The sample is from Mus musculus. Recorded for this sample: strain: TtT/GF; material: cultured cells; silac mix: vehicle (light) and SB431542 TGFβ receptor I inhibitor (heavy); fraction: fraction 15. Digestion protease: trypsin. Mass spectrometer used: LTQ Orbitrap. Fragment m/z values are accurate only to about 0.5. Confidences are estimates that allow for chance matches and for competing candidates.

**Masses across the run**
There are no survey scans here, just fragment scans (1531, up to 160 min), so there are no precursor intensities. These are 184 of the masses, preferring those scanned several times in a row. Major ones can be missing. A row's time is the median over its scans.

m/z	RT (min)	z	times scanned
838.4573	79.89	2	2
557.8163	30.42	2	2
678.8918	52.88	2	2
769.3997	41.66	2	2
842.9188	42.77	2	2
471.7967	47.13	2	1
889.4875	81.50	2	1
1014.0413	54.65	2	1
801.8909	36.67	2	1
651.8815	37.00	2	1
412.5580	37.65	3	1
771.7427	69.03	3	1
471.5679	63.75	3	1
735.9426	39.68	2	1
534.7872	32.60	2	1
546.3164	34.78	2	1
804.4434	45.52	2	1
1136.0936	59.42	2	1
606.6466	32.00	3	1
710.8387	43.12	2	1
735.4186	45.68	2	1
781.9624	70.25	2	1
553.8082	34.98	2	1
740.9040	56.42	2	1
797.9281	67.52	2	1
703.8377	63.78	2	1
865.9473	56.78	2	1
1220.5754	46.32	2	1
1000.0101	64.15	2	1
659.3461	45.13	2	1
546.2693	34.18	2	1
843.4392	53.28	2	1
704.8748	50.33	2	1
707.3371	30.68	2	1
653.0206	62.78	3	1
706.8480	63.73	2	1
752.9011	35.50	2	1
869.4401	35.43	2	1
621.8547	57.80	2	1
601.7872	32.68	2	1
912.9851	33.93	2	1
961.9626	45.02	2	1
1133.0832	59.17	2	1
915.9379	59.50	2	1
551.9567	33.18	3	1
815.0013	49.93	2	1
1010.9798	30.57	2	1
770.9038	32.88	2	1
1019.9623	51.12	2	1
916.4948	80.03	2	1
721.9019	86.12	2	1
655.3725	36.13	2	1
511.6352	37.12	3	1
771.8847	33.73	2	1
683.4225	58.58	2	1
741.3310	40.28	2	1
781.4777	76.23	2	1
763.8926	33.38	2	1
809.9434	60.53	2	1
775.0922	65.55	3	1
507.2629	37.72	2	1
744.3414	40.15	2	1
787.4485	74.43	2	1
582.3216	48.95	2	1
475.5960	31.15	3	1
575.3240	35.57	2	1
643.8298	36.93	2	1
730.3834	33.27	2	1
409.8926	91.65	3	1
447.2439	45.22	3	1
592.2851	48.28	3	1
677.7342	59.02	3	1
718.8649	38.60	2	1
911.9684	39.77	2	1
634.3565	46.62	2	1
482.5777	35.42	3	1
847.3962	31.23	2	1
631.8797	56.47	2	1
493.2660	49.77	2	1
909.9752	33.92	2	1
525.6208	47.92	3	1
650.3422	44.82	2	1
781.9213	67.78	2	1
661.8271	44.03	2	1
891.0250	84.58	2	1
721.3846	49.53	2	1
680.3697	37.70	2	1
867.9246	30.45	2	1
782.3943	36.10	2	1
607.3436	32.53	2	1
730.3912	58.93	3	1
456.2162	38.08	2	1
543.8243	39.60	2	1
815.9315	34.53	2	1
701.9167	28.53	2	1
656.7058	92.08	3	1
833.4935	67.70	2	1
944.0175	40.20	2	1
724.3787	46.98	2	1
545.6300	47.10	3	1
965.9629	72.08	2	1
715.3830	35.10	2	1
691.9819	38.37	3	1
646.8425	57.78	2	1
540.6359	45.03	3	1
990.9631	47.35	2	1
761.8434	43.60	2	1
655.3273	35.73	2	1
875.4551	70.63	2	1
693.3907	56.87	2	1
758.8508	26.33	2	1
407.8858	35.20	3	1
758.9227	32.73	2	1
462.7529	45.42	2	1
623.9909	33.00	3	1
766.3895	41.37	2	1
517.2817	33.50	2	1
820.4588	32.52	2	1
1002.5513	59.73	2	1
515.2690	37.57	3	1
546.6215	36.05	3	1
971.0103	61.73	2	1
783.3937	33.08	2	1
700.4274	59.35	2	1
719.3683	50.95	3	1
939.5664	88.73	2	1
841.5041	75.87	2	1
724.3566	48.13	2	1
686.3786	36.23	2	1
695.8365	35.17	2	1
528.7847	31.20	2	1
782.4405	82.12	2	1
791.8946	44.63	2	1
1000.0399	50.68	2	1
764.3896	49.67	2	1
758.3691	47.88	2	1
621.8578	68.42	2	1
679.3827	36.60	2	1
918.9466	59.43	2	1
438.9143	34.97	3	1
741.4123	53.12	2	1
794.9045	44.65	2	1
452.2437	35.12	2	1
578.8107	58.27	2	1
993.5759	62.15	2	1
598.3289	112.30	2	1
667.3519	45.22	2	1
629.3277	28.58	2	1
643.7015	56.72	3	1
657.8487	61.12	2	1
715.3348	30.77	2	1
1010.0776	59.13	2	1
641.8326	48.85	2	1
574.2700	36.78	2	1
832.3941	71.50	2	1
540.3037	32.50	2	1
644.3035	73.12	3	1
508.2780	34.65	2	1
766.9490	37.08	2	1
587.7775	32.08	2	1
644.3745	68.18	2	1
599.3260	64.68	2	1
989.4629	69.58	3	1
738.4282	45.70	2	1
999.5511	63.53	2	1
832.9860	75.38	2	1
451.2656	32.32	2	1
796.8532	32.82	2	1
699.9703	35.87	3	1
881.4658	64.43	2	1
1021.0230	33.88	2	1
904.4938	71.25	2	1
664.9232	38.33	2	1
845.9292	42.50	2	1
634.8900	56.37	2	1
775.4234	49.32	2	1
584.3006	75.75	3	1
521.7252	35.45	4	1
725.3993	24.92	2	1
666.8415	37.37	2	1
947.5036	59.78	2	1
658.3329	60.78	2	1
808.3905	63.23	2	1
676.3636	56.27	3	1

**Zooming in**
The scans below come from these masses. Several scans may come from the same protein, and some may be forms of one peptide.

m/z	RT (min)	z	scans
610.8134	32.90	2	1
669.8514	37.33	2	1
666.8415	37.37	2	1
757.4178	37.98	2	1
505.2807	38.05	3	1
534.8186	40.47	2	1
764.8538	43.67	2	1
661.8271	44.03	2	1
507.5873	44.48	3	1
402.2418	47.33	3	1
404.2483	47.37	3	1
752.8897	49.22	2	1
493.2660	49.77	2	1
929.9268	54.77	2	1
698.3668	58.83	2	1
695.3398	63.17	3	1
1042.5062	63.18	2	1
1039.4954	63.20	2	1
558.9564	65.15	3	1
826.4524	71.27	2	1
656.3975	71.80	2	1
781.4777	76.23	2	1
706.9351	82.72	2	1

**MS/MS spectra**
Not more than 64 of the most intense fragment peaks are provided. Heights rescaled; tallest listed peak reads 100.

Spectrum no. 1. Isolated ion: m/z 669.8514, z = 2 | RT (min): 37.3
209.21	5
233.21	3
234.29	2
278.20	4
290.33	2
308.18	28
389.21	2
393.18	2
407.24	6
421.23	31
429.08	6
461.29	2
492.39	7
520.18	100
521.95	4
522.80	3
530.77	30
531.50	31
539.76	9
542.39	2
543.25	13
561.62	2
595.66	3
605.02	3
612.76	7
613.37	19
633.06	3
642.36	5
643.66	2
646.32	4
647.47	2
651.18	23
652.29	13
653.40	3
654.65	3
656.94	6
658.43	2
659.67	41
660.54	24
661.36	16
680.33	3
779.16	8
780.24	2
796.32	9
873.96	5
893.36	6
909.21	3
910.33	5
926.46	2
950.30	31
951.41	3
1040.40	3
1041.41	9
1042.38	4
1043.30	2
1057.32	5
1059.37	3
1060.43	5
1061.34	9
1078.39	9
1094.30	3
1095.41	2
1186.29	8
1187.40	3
Matched peaks: 543.25: y4+; 680.33: y5+ +H; 950.30: y8+ +GNV; 1078.39: y9+ +Q; 539.76: y9++; 613.37: y10++ +F; 389.21: b3+ +IFQ; 796.32: b7+; 910.33: b8+ +N; 1057.32: b9+ +F; 1186.29: b10+ +E; 1060.43: y9-H2O+; 1061.34: y9-NH3+; 530.77: y9-H2O++; 1040.40: b9-NH3+; 520.18: b9-H2O++; 779.16: y6+ or b7-NH3+; 951.41: y8+ iso1; 1187.40: b10+ iso1
Peptide call: IFQGNVHNFEK(+6.02)
Conf.: almost certain

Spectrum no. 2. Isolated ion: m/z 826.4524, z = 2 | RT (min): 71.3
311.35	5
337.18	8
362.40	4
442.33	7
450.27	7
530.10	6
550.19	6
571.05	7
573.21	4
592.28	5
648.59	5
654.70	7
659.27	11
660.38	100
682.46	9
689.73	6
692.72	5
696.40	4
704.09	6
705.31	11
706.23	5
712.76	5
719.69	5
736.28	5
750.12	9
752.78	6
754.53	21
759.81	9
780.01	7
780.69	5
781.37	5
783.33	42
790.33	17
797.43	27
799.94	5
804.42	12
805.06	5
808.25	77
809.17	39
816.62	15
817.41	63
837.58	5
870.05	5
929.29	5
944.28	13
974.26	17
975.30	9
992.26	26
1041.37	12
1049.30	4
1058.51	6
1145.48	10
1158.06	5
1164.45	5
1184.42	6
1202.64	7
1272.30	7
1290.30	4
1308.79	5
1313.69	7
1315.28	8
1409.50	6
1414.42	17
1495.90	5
Matched peaks: 337.18: y3+ +VGR(+6.02); 450.27: y4+ +L; 660.38: y6+ +PL; 797.43: y7+ +H; 944.28: y8+ +F; 1058.51: y9+ +N; 1145.48: y10+ +S; 573.21: y10++; 654.70: y11++ +Y; 1409.50: y12+ +T; 705.31: y12++; 992.26: b8+; 1315.28: b11+ +PLL; 1414.42: b12+ +V; 1041.37: y9-NH3+; 974.26: b8-H2O+; 1184.42: b10-H2O+; 817.41: precursor-H2O++
Peptide call: ELTYSNFHPLLVGR(+6.02)
Conf.: almost certain

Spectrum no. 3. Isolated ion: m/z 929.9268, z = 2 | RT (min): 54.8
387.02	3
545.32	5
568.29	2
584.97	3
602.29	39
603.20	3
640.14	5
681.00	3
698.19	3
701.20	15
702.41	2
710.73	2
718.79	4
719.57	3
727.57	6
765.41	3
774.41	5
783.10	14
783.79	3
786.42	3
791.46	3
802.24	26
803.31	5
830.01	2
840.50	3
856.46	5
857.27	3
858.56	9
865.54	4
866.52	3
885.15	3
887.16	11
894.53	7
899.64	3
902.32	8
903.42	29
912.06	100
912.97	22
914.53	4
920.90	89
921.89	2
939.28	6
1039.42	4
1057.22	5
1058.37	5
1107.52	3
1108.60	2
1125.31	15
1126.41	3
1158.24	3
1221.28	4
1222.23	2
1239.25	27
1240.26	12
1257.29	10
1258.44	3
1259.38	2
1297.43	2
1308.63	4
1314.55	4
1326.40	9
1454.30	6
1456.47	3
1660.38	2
Matched peaks: 602.29: y5+; 701.20: y6+ +V; 802.24: y7+ +T; 939.28: y8+ +H; 1125.31: y9+ +W; 1326.40: y11+ +SN; 1057.22: b8+; 1158.24: b9+ +T; 1257.29: b10+ +V; 1314.55: b11+ +G; 584.97: y5-NH3+; 387.02: b3-H2O+; 902.32: b7-H2O+; 1297.43: b11-NH3+; 1456.47: b12-H2O+; 1239.25: y10+ or b10-H2O+; 920.90: precursor-H2O++; 603.20: y5+ iso1; 803.31: y7+ iso1; 1058.37: b8+ iso1; 1126.41: y9+ iso1; 1258.44: b10+ iso1
Peptide call: EFQQSNWHTVGC(+57.02)GFR(+6.02)
Conf.: almost certain

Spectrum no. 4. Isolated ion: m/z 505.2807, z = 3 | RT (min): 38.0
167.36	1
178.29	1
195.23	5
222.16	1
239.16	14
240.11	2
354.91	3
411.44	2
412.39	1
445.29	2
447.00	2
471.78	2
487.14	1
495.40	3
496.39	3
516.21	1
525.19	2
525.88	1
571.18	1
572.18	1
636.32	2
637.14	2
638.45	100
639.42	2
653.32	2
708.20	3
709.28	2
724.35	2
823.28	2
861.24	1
Matched peaks: 653.32: y5+; 724.35: y6+ +A; 525.19: y9++ +LLV; 638.45: y11++ +PE; 239.16: b2+ +TH
Peptide call: THPELLVAHAYTR(+6.02)
Conf.: almost certain

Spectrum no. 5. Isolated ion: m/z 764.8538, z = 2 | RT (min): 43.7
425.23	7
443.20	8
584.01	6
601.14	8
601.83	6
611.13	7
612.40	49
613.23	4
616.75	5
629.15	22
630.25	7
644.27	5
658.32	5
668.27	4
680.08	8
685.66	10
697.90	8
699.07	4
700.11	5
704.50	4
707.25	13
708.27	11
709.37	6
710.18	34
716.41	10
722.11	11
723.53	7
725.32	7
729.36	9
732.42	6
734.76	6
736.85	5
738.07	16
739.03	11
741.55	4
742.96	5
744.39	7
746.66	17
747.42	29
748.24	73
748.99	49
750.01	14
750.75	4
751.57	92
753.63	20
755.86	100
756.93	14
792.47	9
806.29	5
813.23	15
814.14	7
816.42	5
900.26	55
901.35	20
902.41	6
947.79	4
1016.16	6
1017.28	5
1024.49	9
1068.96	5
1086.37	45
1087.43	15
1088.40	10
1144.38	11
Matched peaks: 813.23: y7+; 900.26: y8+ +S; 1086.37: y9+ +W; 612.40: y10++ +H; 685.66: y11++ +F; 443.20: b4+; 629.15: b5+ +W; 1144.38: b10+; 611.13: b5-H2O+; 601.14: a5+; 755.86: precursor-H2O++; 630.25: b5+ iso1; 814.14: y7+ iso1; 901.35: y8+ iso1; 1087.43: y9+ iso1
Peptide call: GTFHWSGNEQMTK(+6.02)
Conf.: almost certain

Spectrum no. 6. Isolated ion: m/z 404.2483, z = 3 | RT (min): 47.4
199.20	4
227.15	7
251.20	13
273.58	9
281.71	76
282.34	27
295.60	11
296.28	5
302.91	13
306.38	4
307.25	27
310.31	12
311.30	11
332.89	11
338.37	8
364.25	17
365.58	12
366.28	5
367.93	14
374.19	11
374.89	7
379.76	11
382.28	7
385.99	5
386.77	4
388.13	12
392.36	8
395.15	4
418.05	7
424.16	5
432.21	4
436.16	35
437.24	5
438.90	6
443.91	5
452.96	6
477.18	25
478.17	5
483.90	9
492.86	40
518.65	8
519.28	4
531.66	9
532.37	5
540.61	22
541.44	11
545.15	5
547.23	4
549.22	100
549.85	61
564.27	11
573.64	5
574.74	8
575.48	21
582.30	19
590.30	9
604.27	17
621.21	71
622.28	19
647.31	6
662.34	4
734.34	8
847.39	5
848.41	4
Matched peaks: 307.25: y3+ +GPK(+6.02); 436.16: y4+ +E; 564.27: y5+ +Q; 621.21: y6+ +G; 734.34: y7+ +L; 367.93: y7++; 847.39: y8+ +L; 424.16: y8++; 492.86: y9++ +H; 549.22: y10++ +L; 227.15: b2+ +IL; 364.25: b3+ +H; 477.18: b4+ +L; 590.30: b5+ +L; 295.60: b5++; 647.31: b6+ +G; 388.13: b7++ +Q; 452.96: b8++ +E; 483.90: y9-H2O++; 199.20: a2+; 437.24: y4+ iso1; 478.17: b4+ iso1; 622.28: y6+ iso1
Peptide call: ILHLLGQEGPK(+6.02)
Conf.: almost certain

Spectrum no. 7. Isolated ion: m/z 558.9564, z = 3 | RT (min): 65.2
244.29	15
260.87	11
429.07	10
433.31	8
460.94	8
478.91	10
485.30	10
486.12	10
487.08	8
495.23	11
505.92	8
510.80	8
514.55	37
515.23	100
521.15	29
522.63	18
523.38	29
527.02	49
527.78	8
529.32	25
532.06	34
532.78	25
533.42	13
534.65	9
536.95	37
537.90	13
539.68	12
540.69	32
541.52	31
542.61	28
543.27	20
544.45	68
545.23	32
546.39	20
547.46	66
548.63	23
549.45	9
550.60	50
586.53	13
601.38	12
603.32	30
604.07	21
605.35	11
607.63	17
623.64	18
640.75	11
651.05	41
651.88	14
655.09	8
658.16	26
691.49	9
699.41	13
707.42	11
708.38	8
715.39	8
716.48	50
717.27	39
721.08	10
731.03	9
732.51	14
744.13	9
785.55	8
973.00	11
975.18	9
Matched peaks: 532.06: y4+; 603.32: y5+ +A; 607.63: y10++; 651.05: y11++ +S; 716.48: y12++ +M; 536.95: b9++; 640.75: b11++ +AH; 691.49: b12++ +T
Peptide call: DQMSHLFNVAHTLR(+6.02)
Conf.: almost certain

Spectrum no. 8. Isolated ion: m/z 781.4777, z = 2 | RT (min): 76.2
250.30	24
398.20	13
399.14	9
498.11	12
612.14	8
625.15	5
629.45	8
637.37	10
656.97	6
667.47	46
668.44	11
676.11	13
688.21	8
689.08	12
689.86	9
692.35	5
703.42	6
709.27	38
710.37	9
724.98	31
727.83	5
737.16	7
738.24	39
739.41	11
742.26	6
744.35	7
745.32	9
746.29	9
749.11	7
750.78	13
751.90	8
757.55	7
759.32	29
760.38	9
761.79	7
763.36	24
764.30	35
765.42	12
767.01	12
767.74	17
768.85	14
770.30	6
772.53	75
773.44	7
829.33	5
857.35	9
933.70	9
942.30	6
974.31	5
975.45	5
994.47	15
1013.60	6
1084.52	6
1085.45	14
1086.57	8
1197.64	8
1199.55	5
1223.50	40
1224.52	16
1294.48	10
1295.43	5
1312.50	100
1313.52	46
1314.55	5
Matched peaks: 692.35: y6+; 829.33: y7+ +H; 942.30: y8+ +I; 1013.60: y9+ +A; 1223.50: y11+ +PL; 612.14: y11++; 676.11: y12++ +Q; 724.98: y13++ +P; 1084.52: b10+; 1197.64: b11+ +L; 1312.50: b12+ +D; 667.47: y12-H2O++; 1294.48: b12-H2O+; 772.53: precursor-H2O++; 1224.52: y11+ iso1; 1313.52: b12+ iso1
Peptide call: LPQPLAIHTLLDPK(+6.02)
Conf.: almost certain

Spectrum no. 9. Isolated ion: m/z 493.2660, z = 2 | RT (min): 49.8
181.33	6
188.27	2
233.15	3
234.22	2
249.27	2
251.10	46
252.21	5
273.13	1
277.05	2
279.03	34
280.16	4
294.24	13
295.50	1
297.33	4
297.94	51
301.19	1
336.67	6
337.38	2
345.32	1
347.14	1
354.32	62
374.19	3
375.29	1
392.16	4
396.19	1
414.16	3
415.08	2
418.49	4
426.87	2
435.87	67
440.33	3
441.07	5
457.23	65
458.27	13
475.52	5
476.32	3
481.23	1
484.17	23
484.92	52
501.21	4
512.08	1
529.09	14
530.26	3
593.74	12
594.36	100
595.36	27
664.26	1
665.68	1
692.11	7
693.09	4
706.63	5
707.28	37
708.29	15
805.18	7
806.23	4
Matched peaks: 294.24: y2+ +IR(+6.02); 457.23: y3+ +Y; 594.36: y4+ +H; 297.94: y4++; 707.28: y5+ +L; 354.32: y5++; 435.87: y6++ +Y; 279.03: b2+ +DY; 392.16: b3+ +L; 529.09: b4+ +H; 692.11: b5+ +Y; 805.18: b6+ +I; 440.33: y3-NH3+; 374.19: b3-H2O+; 251.10: a2+; 501.21: a4+; 484.17: precursor-H2O++; 458.27: y3+ iso1; 530.26: b4+ iso1; 595.36: y4+ iso1; 693.09: b5+ iso1; 708.29: y5+ iso1; 806.23: b6+ iso1
Peptide call: DYLHYIR(+6.02)
Conf.: almost certain

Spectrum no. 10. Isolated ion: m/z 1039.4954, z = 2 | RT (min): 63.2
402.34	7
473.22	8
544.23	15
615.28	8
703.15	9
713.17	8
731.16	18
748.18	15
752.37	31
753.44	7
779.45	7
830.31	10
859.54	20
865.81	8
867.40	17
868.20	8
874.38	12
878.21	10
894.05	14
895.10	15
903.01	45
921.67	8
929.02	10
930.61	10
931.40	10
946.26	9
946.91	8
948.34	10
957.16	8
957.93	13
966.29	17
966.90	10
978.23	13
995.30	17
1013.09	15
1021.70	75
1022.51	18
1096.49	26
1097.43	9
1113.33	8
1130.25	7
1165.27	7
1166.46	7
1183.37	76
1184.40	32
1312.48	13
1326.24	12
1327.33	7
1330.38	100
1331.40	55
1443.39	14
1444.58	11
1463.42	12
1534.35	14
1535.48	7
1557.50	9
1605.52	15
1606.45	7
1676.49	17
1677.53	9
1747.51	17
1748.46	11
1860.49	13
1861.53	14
Matched peaks: 402.34: y4+; 473.22: y5+ +A; 544.23: y6+ +A; 615.28: y7+ +A; 752.37: y8+ +H; 867.40: y9+ +D; 995.30: y10+ +Q; 1096.49: y11+ +T; 1183.37: y12+ +S; 1330.38: y13+ +F; 1443.39: y14+ +I; 1557.50: y15+ +N; 779.45: y15++; 859.54: y16++ +C(+57.02); 903.01: y17++ +S; 946.26: y18++ +S; 748.18: b6+; 895.10: b7+ +F; 1326.24: b11+; 1463.42: b12+ +H; 1534.35: b13+ +A; 1605.52: b14+ +A; 1676.49: b15+ +A; 1747.51: b16+ +A; 874.38: b16++; 1860.49: b17+ +I; 966.29: b18++ +A; 978.23: y10-NH3+; 1165.27: y12-H2O+; 1166.46: y12-NH3+; 1312.48: y13-H2O+; 713.17: y14-H2O++; 731.16: b6-NH3+; 878.21: b7-NH3+; 921.67: b17-H2O++; 753.44: y8+ iso1; 868.20: y9+ iso1; 1097.43: y11+ iso1; 1184.40: y12+ iso1; 1327.33: b11+ iso1; 1331.40: y13+ iso1; 1444.58: y14+ iso1; 1535.48: b13+ iso1; 1606.45: b14+ iso1; 1677.53: b15+ iso1; 1748.46: b16+ iso1; 1861.53: b17+ iso1
Peptide call: WSSC(+57.02)NIFSTQDHAAAAIAK
Conf.: almost certain

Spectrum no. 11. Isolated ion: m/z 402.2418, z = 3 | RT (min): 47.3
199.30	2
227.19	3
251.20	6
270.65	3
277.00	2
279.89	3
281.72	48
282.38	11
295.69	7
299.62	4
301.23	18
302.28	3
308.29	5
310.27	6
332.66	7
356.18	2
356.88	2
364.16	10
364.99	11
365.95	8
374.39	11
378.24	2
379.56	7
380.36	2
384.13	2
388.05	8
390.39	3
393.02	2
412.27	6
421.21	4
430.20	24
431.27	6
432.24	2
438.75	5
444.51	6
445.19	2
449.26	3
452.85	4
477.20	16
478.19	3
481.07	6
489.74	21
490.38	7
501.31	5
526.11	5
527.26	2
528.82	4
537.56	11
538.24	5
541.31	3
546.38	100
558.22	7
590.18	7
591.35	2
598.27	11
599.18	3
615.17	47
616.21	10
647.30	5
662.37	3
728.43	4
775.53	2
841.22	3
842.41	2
Against scan 6, the neutral mass is about 6.02 Da lighter. Recurring here: scan 6's b2+, b3+, b4+, b6+ and b7++. Moved by the same mass: scan 6's y3+ to 301.23, y4+ to 430.20, y5+ to 558.22, y6+ to 615.17, y7+ to 728.43.
Matched peaks: 301.23: y3+ +GPK; 430.20: y4+ +E; 558.22: y5+ +Q; 615.17: y6+ +G; 728.43: y7+ +L; 364.99: y7++; 421.21: y8++ +L; 489.74: y9++ +H; 546.38: y10++ +L; 227.19: b2+ +IL; 364.16: b3+ +H; 477.20: b4+ +L; 647.30: b6+ +LG; 775.53: b7+ +Q; 388.05: b7++; 598.27: y6-NH3+; 431.27: y4+ iso1; 478.19: b4+ iso1; 599.18: y6-NH3+ iso1; 616.21: y6+ iso1
Peptide call: ILHLLGQEGPK
Conf.: almost certain

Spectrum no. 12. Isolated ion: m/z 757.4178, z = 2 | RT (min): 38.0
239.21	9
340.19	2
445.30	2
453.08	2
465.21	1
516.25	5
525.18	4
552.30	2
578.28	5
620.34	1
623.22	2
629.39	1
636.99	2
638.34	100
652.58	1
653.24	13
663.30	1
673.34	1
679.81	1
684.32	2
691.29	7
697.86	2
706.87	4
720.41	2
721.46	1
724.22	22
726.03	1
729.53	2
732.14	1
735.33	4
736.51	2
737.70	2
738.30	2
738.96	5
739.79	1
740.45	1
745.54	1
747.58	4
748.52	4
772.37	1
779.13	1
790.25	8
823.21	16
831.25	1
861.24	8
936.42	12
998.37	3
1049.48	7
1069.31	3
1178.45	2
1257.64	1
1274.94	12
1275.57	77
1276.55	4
Same neutral mass as scan 4, at another charge and at about the same time. The peaks in common include scan 4's b2+, y5+, y6+, y9++ and y11++.
Matched peaks: 445.30: y3+ +YTR(+6.02); 516.25: y4+ +A; 653.24: y5+ +H; 724.22: y6+ +A; 823.21: y7+ +V; 936.42: y8+ +L; 1049.48: y9+ +L; 525.18: y9++; 1178.45: y10+ +E; 1275.57: y11+ +P; 638.34: y11++; 706.87: y12++ +H; 239.21: b2+ +TH; 578.28: b5+ +PEL; 691.29: b6+ +L; 790.25: b7+ +V; 861.24: b8+ +A; 998.37: b9+ +H; 1069.31: b10+ +A; 1276.55: y11+ iso1
Peptide call: THPELLVAHAYTR(+6.02)
Conf.: almost certain

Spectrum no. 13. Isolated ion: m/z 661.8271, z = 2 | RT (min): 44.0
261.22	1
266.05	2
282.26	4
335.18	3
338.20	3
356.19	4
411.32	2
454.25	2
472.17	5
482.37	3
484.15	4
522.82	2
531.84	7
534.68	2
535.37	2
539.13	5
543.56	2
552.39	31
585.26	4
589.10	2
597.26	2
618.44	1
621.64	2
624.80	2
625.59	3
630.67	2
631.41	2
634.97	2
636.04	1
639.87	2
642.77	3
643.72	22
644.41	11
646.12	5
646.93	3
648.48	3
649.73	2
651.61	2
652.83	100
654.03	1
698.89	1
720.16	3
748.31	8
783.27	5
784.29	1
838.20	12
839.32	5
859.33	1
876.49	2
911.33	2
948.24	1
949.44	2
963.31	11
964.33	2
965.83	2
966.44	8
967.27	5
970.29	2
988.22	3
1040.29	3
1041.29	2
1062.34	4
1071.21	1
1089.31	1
Matched peaks: 335.18: y3+ +TSK; 472.17: y4+ +H; 585.26: y5+ +L; 748.31: y6+ +Y; 963.31: y8+ +SQ; 482.37: y8++; 1062.34: y9+ +V; 531.84: y9++; 988.22: b8+; 454.25: y4-H2O+; 720.16: b6-H2O+; 652.83: precursor-H2O++; 964.33: y8+ iso1
Peptide call: EMVSQYLHTSK
Conf.: almost certain

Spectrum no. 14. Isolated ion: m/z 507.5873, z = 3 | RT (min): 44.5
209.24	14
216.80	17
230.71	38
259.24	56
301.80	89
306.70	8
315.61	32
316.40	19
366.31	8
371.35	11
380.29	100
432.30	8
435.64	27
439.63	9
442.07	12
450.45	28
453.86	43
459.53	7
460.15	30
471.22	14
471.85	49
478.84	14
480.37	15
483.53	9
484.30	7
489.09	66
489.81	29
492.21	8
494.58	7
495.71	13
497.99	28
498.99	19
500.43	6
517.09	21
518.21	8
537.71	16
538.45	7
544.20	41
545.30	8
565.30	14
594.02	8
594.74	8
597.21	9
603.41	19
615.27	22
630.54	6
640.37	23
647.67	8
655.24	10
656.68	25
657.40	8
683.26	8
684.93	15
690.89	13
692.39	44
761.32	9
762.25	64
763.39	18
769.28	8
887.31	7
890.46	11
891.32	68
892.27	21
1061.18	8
Matched peaks: 544.20: y4+; 615.27: y5+ +A; 762.25: y6+ +F; 891.32: y7+ +E; 656.68: y12++; 692.39: y13++ +A; 460.15: b5+; 230.71: b5++; 517.09: b6+ +G; 259.24: b6++; 315.61: b7++ +I; 380.29: b8++ +E; 453.86: b9++ +F; 489.09: b10++ +A; 537.71: b11++ +P; 603.41: b12++ +M; 684.93: b13++ +Y; 597.21: y5-H2O+; 683.26: y13-H2O++; 442.07: b5-H2O+; 306.70: b7-H2O++; 480.37: b10-H2O++; 518.21: b6+ iso1; 545.30: y4+ iso1; 763.39: y6+ iso1; 892.27: y7+ iso1
Peptide call: HAGGHGIEFAPMYK(+6.02)
Conf.: almost certain

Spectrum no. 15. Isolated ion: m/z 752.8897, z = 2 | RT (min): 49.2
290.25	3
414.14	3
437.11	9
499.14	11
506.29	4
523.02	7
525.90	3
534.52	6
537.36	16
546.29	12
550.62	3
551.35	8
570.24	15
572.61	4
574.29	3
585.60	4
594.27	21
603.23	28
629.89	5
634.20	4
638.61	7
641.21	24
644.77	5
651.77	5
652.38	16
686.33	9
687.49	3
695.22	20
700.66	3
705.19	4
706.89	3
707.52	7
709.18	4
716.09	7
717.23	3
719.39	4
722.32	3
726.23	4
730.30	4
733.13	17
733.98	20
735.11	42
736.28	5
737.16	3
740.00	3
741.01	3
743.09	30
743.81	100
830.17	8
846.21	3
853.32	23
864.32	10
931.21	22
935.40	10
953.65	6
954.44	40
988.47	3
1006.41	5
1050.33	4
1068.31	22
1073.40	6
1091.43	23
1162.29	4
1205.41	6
Matched peaks: 499.14: y4+; 570.24: y5+ +A; 641.21: y6+ +A; 853.32: y8+ +VL; 954.44: y9+ +T; 1091.43: y10+ +H; 546.29: y10++; 695.22: y13++ +LNA; 414.14: b4+; 551.35: b5+ +H; 652.38: b6+ +T; 864.32: b8+ +VL; 935.40: b9+ +A; 1006.41: b10+ +A; 1073.40: y10-H2O+; 537.36: y10-H2O++; 686.33: y13-H2O++; 634.20: b6-H2O+; 988.47: b10-H2O+; 743.81: precursor-H2O++
Peptide call: DLNAHTVLAASC(+57.02)AR(+6.02)
Conf.: almost certain

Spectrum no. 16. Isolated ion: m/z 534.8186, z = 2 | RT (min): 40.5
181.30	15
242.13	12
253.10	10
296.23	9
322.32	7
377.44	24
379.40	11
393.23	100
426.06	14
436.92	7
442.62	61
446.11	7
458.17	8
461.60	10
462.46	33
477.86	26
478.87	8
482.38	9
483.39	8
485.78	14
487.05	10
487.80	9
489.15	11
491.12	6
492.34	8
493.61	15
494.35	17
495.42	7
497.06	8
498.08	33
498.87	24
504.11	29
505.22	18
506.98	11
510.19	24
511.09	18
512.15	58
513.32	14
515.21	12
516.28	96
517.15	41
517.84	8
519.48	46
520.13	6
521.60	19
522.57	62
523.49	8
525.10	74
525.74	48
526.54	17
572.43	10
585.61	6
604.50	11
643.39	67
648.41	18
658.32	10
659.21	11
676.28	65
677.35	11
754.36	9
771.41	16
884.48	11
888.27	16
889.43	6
Matched peaks: 181.30: y1+ +R(+6.02); 296.23: y2+ +D; 393.23: y3+ +P; 643.39: y5+ +LH; 322.32: y5++; 771.41: y6+ +Q; 884.48: y7+ +L; 442.62: y7++; 676.28: b6+; 754.36: y6-NH3+; 658.32: b6-H2O+; 525.74: precursor-H2O++; 677.35: b6+ iso1
Peptide call: LALQLHPDR(+6.02)
Conf.: almost certain

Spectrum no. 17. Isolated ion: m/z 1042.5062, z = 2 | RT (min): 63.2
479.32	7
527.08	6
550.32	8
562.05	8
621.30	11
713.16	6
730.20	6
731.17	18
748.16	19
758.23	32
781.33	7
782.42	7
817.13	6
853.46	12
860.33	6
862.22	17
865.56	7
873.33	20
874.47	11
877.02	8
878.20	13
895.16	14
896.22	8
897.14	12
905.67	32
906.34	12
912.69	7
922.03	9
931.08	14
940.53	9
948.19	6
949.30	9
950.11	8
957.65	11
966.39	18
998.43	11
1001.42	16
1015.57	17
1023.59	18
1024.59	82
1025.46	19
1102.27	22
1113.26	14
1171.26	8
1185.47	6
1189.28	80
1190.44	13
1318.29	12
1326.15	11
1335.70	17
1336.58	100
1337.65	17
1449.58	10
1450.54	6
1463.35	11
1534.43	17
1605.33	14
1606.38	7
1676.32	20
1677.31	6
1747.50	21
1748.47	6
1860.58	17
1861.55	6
Against scan 10, this peptide measures about 6.02 Da heavier. The peaks in common include scan 10's b11+, b12+, b13+, b14+, b15+, b16+, b17+ and b18++. Shifted by that mass: that scan's y5+ to 479.32, y6+ to 550.32, y7+ to 621.30, y8+ to 758.23, y9+ to 873.33.
Matched peaks: 479.32: y5+; 550.32: y6+ +A; 621.30: y7+ +A; 758.23: y8+ +H; 873.33: y9+ +D; 1001.42: y10+ +Q; 1102.27: y11+ +T; 1189.28: y12+ +S; 1336.58: y13+ +F; 1449.58: y14+ +I; 862.22: y16++ +C(+57.02)N; 905.67: y17++ +S; 949.30: y18++ +S; 748.16: b6+; 895.16: b7+ +F; 1326.15: b11+; 1463.35: b12+ +H; 1534.43: b13+ +A; 1605.33: b14+ +A; 1676.32: b15+ +A; 1747.50: b16+ +A; 1860.58: b17+ +I; 966.39: b18++ +A; 730.20: b6-H2O+; 731.17: b6-NH3+; 877.02: b7-H2O+; 878.20: b7-NH3+; 874.47: y9+ iso1; 896.22: b7+ iso1; 1190.44: y12+ iso1; 1337.65: y13+ iso1; 1450.54: y14+ iso1; 1606.38: b14+ iso1; 1677.31: b15+ iso1; 1748.47: b16+ iso1; 1861.55: b17+ iso1
Peptide call: WSSC(+57.02)NIFSTQDHAAAAIAK(+6.02)
Conf.: almost certain

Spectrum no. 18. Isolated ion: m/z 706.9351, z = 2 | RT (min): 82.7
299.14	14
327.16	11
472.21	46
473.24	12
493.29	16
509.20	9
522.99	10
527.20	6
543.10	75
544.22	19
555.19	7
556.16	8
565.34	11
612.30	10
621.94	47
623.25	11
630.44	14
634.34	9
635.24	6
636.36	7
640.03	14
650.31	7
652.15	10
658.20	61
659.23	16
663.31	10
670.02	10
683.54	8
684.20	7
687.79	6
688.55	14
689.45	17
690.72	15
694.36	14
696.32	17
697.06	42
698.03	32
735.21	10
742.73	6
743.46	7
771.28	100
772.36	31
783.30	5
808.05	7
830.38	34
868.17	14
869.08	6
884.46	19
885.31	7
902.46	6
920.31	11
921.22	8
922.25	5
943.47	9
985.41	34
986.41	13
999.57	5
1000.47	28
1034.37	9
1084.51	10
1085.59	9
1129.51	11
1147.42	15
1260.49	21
Matched peaks: 493.29: y4+; 630.44: y5+ +H; 743.46: y6+ +L; 830.38: y7+ +S; 943.47: y8+ +L; 472.21: y8++; 1000.47: y9+ +G; 1129.51: y10+ +E; 621.94: y11++ +I; 650.31: y12++ +G; 783.30: b8+; 920.31: b9+ +H; 1034.37: b10+ +N; 1147.42: b11+ +I; 1260.49: b12+ +L; 612.30: y5-H2O+; 556.16: y10-H2O++; 652.15: b7-H2O+; 902.46: b9-H2O+; 555.19: a6+; 921.22: b9+ iso1
Peptide call: LGIEGLSLHNILK(+6.02)
Conf.: almost certain

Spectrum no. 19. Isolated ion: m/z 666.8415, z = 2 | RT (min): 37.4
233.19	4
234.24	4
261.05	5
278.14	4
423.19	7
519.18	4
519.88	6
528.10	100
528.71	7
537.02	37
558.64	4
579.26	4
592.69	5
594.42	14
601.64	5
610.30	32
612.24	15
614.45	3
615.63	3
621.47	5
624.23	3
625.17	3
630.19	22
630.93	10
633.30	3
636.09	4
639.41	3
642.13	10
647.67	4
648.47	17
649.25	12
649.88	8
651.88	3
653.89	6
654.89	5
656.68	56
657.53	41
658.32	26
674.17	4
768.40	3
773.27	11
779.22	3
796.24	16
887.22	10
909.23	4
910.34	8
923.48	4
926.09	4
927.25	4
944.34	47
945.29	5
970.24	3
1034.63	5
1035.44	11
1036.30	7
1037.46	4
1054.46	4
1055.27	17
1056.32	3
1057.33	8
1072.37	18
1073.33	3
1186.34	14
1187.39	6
Against scan 1, this peptide measures about 6.02 Da lighter. Shared peaks include that scan's b7+, b8+, b9+ and b10+. Shifted by that mass, divided by the ion's charge: scan 1's y4+ to 537.02, y5+ to 674.17, y8+ to 944.34, y9+ to 1072.37, y10++ to 610.30.
Matched peaks: 423.19: y3+ +FEK; 537.02: y4+ +N; 674.17: y5+ +H; 773.27: y6+ +V; 887.22: y7+ +N; 944.34: y8+ +G; 1072.37: y9+ +Q; 610.30: y10++ +F; 261.05: b2+ +IF; 796.24: b7+; 910.34: b8+ +N; 1057.33: b9+ +F; 1186.34: b10+ +E; 519.18: y4-H2O+; 927.25: y8-NH3+; 1055.27: y9-NH3+; 642.13: b6-NH3+; 779.22: b7-NH3+; 945.29: y8+ iso1; 1056.32: y9-NH3+ iso1; 1073.33: y9+ iso1; 1187.39: b10+ iso1
Peptide call: IFQGNVHNFEK
Conf.: almost certain

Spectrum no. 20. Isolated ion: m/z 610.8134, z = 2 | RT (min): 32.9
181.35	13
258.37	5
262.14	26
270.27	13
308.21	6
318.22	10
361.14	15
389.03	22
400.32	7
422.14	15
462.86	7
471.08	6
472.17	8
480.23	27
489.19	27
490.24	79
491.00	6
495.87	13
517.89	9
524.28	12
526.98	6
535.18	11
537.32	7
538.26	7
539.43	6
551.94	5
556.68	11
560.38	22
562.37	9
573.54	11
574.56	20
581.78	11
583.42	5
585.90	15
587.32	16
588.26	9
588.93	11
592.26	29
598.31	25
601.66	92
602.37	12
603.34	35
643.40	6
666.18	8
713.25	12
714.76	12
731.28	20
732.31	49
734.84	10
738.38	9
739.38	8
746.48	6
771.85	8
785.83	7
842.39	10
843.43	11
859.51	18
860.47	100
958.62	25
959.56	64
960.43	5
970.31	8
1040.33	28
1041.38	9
Matched peaks: 318.22: y2+ +HR(+6.02); 490.24: y4+ +TA; 603.34: y5+ +I; 732.31: y6+ +E; 860.47: y7+ +Q; 959.56: y8+ +V; 480.23: y8++; 560.38: y9++ +C(+57.02); 262.14: b2+ +TC(+57.02); 361.14: b3+ +V; 489.19: b4+ +Q; 731.28: b6+ +EI; 1040.33: b9+ +TAH; 843.43: y7-NH3+; 471.08: b4-H2O+; 472.17: b4-NH3+; 713.25: b6-H2O+; 601.66: precursor-H2O++; 960.43: y8+ iso1; 1041.38: b9+ iso1
Peptide call: TC(+57.02)VQEITAHR(+6.02)
Conf.: almost certain

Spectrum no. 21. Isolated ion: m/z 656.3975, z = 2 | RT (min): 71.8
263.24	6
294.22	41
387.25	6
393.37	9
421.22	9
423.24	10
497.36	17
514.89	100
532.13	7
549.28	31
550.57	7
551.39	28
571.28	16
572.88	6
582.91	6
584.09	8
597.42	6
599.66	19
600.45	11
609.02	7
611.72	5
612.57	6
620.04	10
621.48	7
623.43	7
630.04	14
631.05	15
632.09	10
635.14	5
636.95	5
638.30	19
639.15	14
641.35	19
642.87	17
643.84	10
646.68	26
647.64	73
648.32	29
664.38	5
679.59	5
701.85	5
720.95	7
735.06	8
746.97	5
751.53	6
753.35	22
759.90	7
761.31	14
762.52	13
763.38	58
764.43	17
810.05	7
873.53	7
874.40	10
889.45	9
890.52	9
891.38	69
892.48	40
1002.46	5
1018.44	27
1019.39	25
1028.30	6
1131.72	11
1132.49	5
Matched peaks: 294.22: y2+ +LR(+6.02); 423.24: y3+ +E; 551.39: y4+ +Q; 664.38: y5+ +L; 763.38: y6+ +V; 891.38: y7+ +Q; 514.89: y8++ +H; 571.28: y9++ +L; 421.22: b4+; 549.28: b5+ +Q; 648.32: b6+ +V; 761.31: b7+ +L; 889.45: b8+ +Q; 1018.44: b9+ +E; 1131.72: b10+ +L; 873.53: y7-H2O+; 874.40: y7-NH3+; 532.13: b5-NH3+; 647.64: precursor-H2O++; 764.43: y6+ iso1; 892.48: y7+ iso1
Peptide call: LGLHQVLQELR(+6.02)
Conf.: almost certain

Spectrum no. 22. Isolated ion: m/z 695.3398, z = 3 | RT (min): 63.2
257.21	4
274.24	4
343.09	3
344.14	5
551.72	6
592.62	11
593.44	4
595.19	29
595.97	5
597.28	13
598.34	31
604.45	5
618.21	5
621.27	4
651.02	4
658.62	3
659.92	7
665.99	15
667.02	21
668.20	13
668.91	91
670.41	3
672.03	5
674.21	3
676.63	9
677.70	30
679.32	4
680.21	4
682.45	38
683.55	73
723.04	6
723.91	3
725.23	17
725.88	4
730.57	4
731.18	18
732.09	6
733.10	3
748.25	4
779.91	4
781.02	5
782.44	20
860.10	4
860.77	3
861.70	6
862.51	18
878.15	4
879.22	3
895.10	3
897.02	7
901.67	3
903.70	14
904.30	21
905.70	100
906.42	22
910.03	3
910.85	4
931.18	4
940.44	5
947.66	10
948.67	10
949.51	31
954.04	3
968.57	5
Same neutral mass as scan 17, at another charge and at about the same time. The peaks in common include scan 17's b6+, y7+, y16++, y17++ and y18++.
Matched peaks: 621.27: y7+; 595.19: y12++; 668.91: y13++ +F; 725.23: y14++ +I; 782.44: y15++ +N; 862.51: y16++ +C(+57.02); 905.70: y17++ +S; 949.51: y18++ +S; 274.24: b2+ +WS; 748.25: b6+; 618.21: b5-NH3+; 731.18: b6-NH3+; 597.28: b10-H2O++; 732.09: b6-NH3+ iso1
Peptide call: WSSC(+57.02)NIFSTQDHAAAAIAK(+6.02)
Conf.: almost certain

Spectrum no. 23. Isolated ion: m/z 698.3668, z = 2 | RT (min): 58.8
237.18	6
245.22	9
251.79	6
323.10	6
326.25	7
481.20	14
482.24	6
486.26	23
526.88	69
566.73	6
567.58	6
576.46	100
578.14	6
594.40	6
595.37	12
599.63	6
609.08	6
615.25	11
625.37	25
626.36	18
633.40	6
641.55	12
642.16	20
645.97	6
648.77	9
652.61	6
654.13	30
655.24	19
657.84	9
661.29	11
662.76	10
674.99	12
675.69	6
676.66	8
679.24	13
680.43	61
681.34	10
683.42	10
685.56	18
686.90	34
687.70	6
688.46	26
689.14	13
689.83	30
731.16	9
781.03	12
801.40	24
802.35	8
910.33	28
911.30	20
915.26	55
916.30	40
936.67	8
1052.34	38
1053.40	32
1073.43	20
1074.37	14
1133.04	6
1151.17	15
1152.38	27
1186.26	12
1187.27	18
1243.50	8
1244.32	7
Matched peaks: 323.10: y3+ +LGK(+6.02); 486.26: y4+ +Y; 615.25: y5+ +E; 801.40: y6+ +W; 915.26: y7+ +N; 1052.34: y8+ +H; 526.88: y8++; 576.46: y9++ +V; 481.20: b4+; 595.37: b5+ +N; 910.33: b7+ +WE; 1073.43: b8+ +Y; 1243.50: b10+ +LG; 326.25: b3-H2O+; 578.14: b5-NH3+; 689.14: precursor-H2O++; 482.24: b4+ iso1; 802.35: y6+ iso1; 911.30: b7+ iso1; 916.30: y7+ iso1; 1053.40: y8+ iso1; 1074.37: b8+ iso1; 1244.32: b10+ iso1
Peptide call: LMVHNWEYLGK(+6.02)
Conf.: almost certain

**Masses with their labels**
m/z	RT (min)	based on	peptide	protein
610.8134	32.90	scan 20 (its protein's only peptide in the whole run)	TC(+57.02)VQEITAHR(+6.02)	Strn3 (or a close relative) (rests on one peptide)
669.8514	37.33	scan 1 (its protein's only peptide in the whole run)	IFQGNVHNFEK(+6.02)	Snrnp40 (rests on one peptide)
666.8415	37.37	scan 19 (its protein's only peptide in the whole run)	IFQGNVHNFEK	Snrnp40 (rests on one peptide)
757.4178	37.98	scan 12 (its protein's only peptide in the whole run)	THPELLVAHAYTR(+6.02)	Hmox1 (rests on one peptide)
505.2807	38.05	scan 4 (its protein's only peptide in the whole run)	THPELLVAHAYTR(+6.02)	Hmox1 (rests on one peptide)
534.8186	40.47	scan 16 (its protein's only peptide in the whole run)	LALQLHPDR(+6.02)	Dnajb11 (rests on one peptide)
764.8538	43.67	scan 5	GTFHWSGNEQMTK(+6.02)	Mat2b
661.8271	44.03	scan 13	EMVSQYLHTSK	Diaph1
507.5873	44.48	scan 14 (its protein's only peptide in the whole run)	HAGGHGIEFAPMYK(+6.02)	Ddr2 (rests on one peptide)
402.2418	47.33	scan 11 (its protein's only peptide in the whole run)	ILHLLGQEGPK	Copg1 (rests on one peptide)
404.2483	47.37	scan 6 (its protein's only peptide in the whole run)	ILHLLGQEGPK(+6.02)	Copg1 (rests on one peptide)
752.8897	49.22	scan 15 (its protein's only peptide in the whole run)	DLNAHTVLAASC(+57.02)AR(+6.02)	Them6 (rests on one peptide)
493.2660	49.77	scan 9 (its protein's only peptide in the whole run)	DYLHYIR(+6.02)	Rps11 (rests on one peptide)
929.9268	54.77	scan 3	EFQQSNWHTVGC(+57.02)GFR(+6.02)	Mat2b
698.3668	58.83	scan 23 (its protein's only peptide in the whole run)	LMVHNWEYLGK(+6.02)	Atp6v1h (rests on one peptide)
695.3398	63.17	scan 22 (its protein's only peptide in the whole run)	WSSC(+57.02)NIFSTQDHAAAAIAK(+6.02)	Ahcy (rests on one peptide)
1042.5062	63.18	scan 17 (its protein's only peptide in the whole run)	WSSC(+57.02)NIFSTQDHAAAAIAK(+6.02)	Ahcy (rests on one peptide)
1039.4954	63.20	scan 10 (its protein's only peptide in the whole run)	WSSC(+57.02)NIFSTQDHAAAAIAK	Ahcy (rests on one peptide)
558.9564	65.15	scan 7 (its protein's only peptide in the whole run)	DQMSHLFNVAHTLR(+6.02)	Cad (rests on one peptide)
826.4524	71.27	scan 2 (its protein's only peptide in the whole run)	ELTYSNFHPLLVGR(+6.02)	Ly75 (rests on one peptide)
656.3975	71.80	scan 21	LGLHQVLQELR(+6.02)	Diaph1
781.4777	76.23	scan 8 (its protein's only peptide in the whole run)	LPQPLAIHTLLDPK(+6.02)	Ftsj1 (rests on one peptide)
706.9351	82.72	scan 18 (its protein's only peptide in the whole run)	LGIEGLSLHNILK(+6.02)	Uggt1 (rests on one peptide)

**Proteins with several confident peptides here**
- Scans 3 and 5: 2 peptides of Methionine adenosyltransferase 2 subunit beta (Mat2b, Q99LB6). These scans cover residues 47-61 and 246-258 of its 334 residues.
- Scans 13 and 21: 2 peptides of Protein diaphanous homolog 1 (Diaph1, O08808). These scans cover residues 114-124 and 332-342 of its 1255 residues.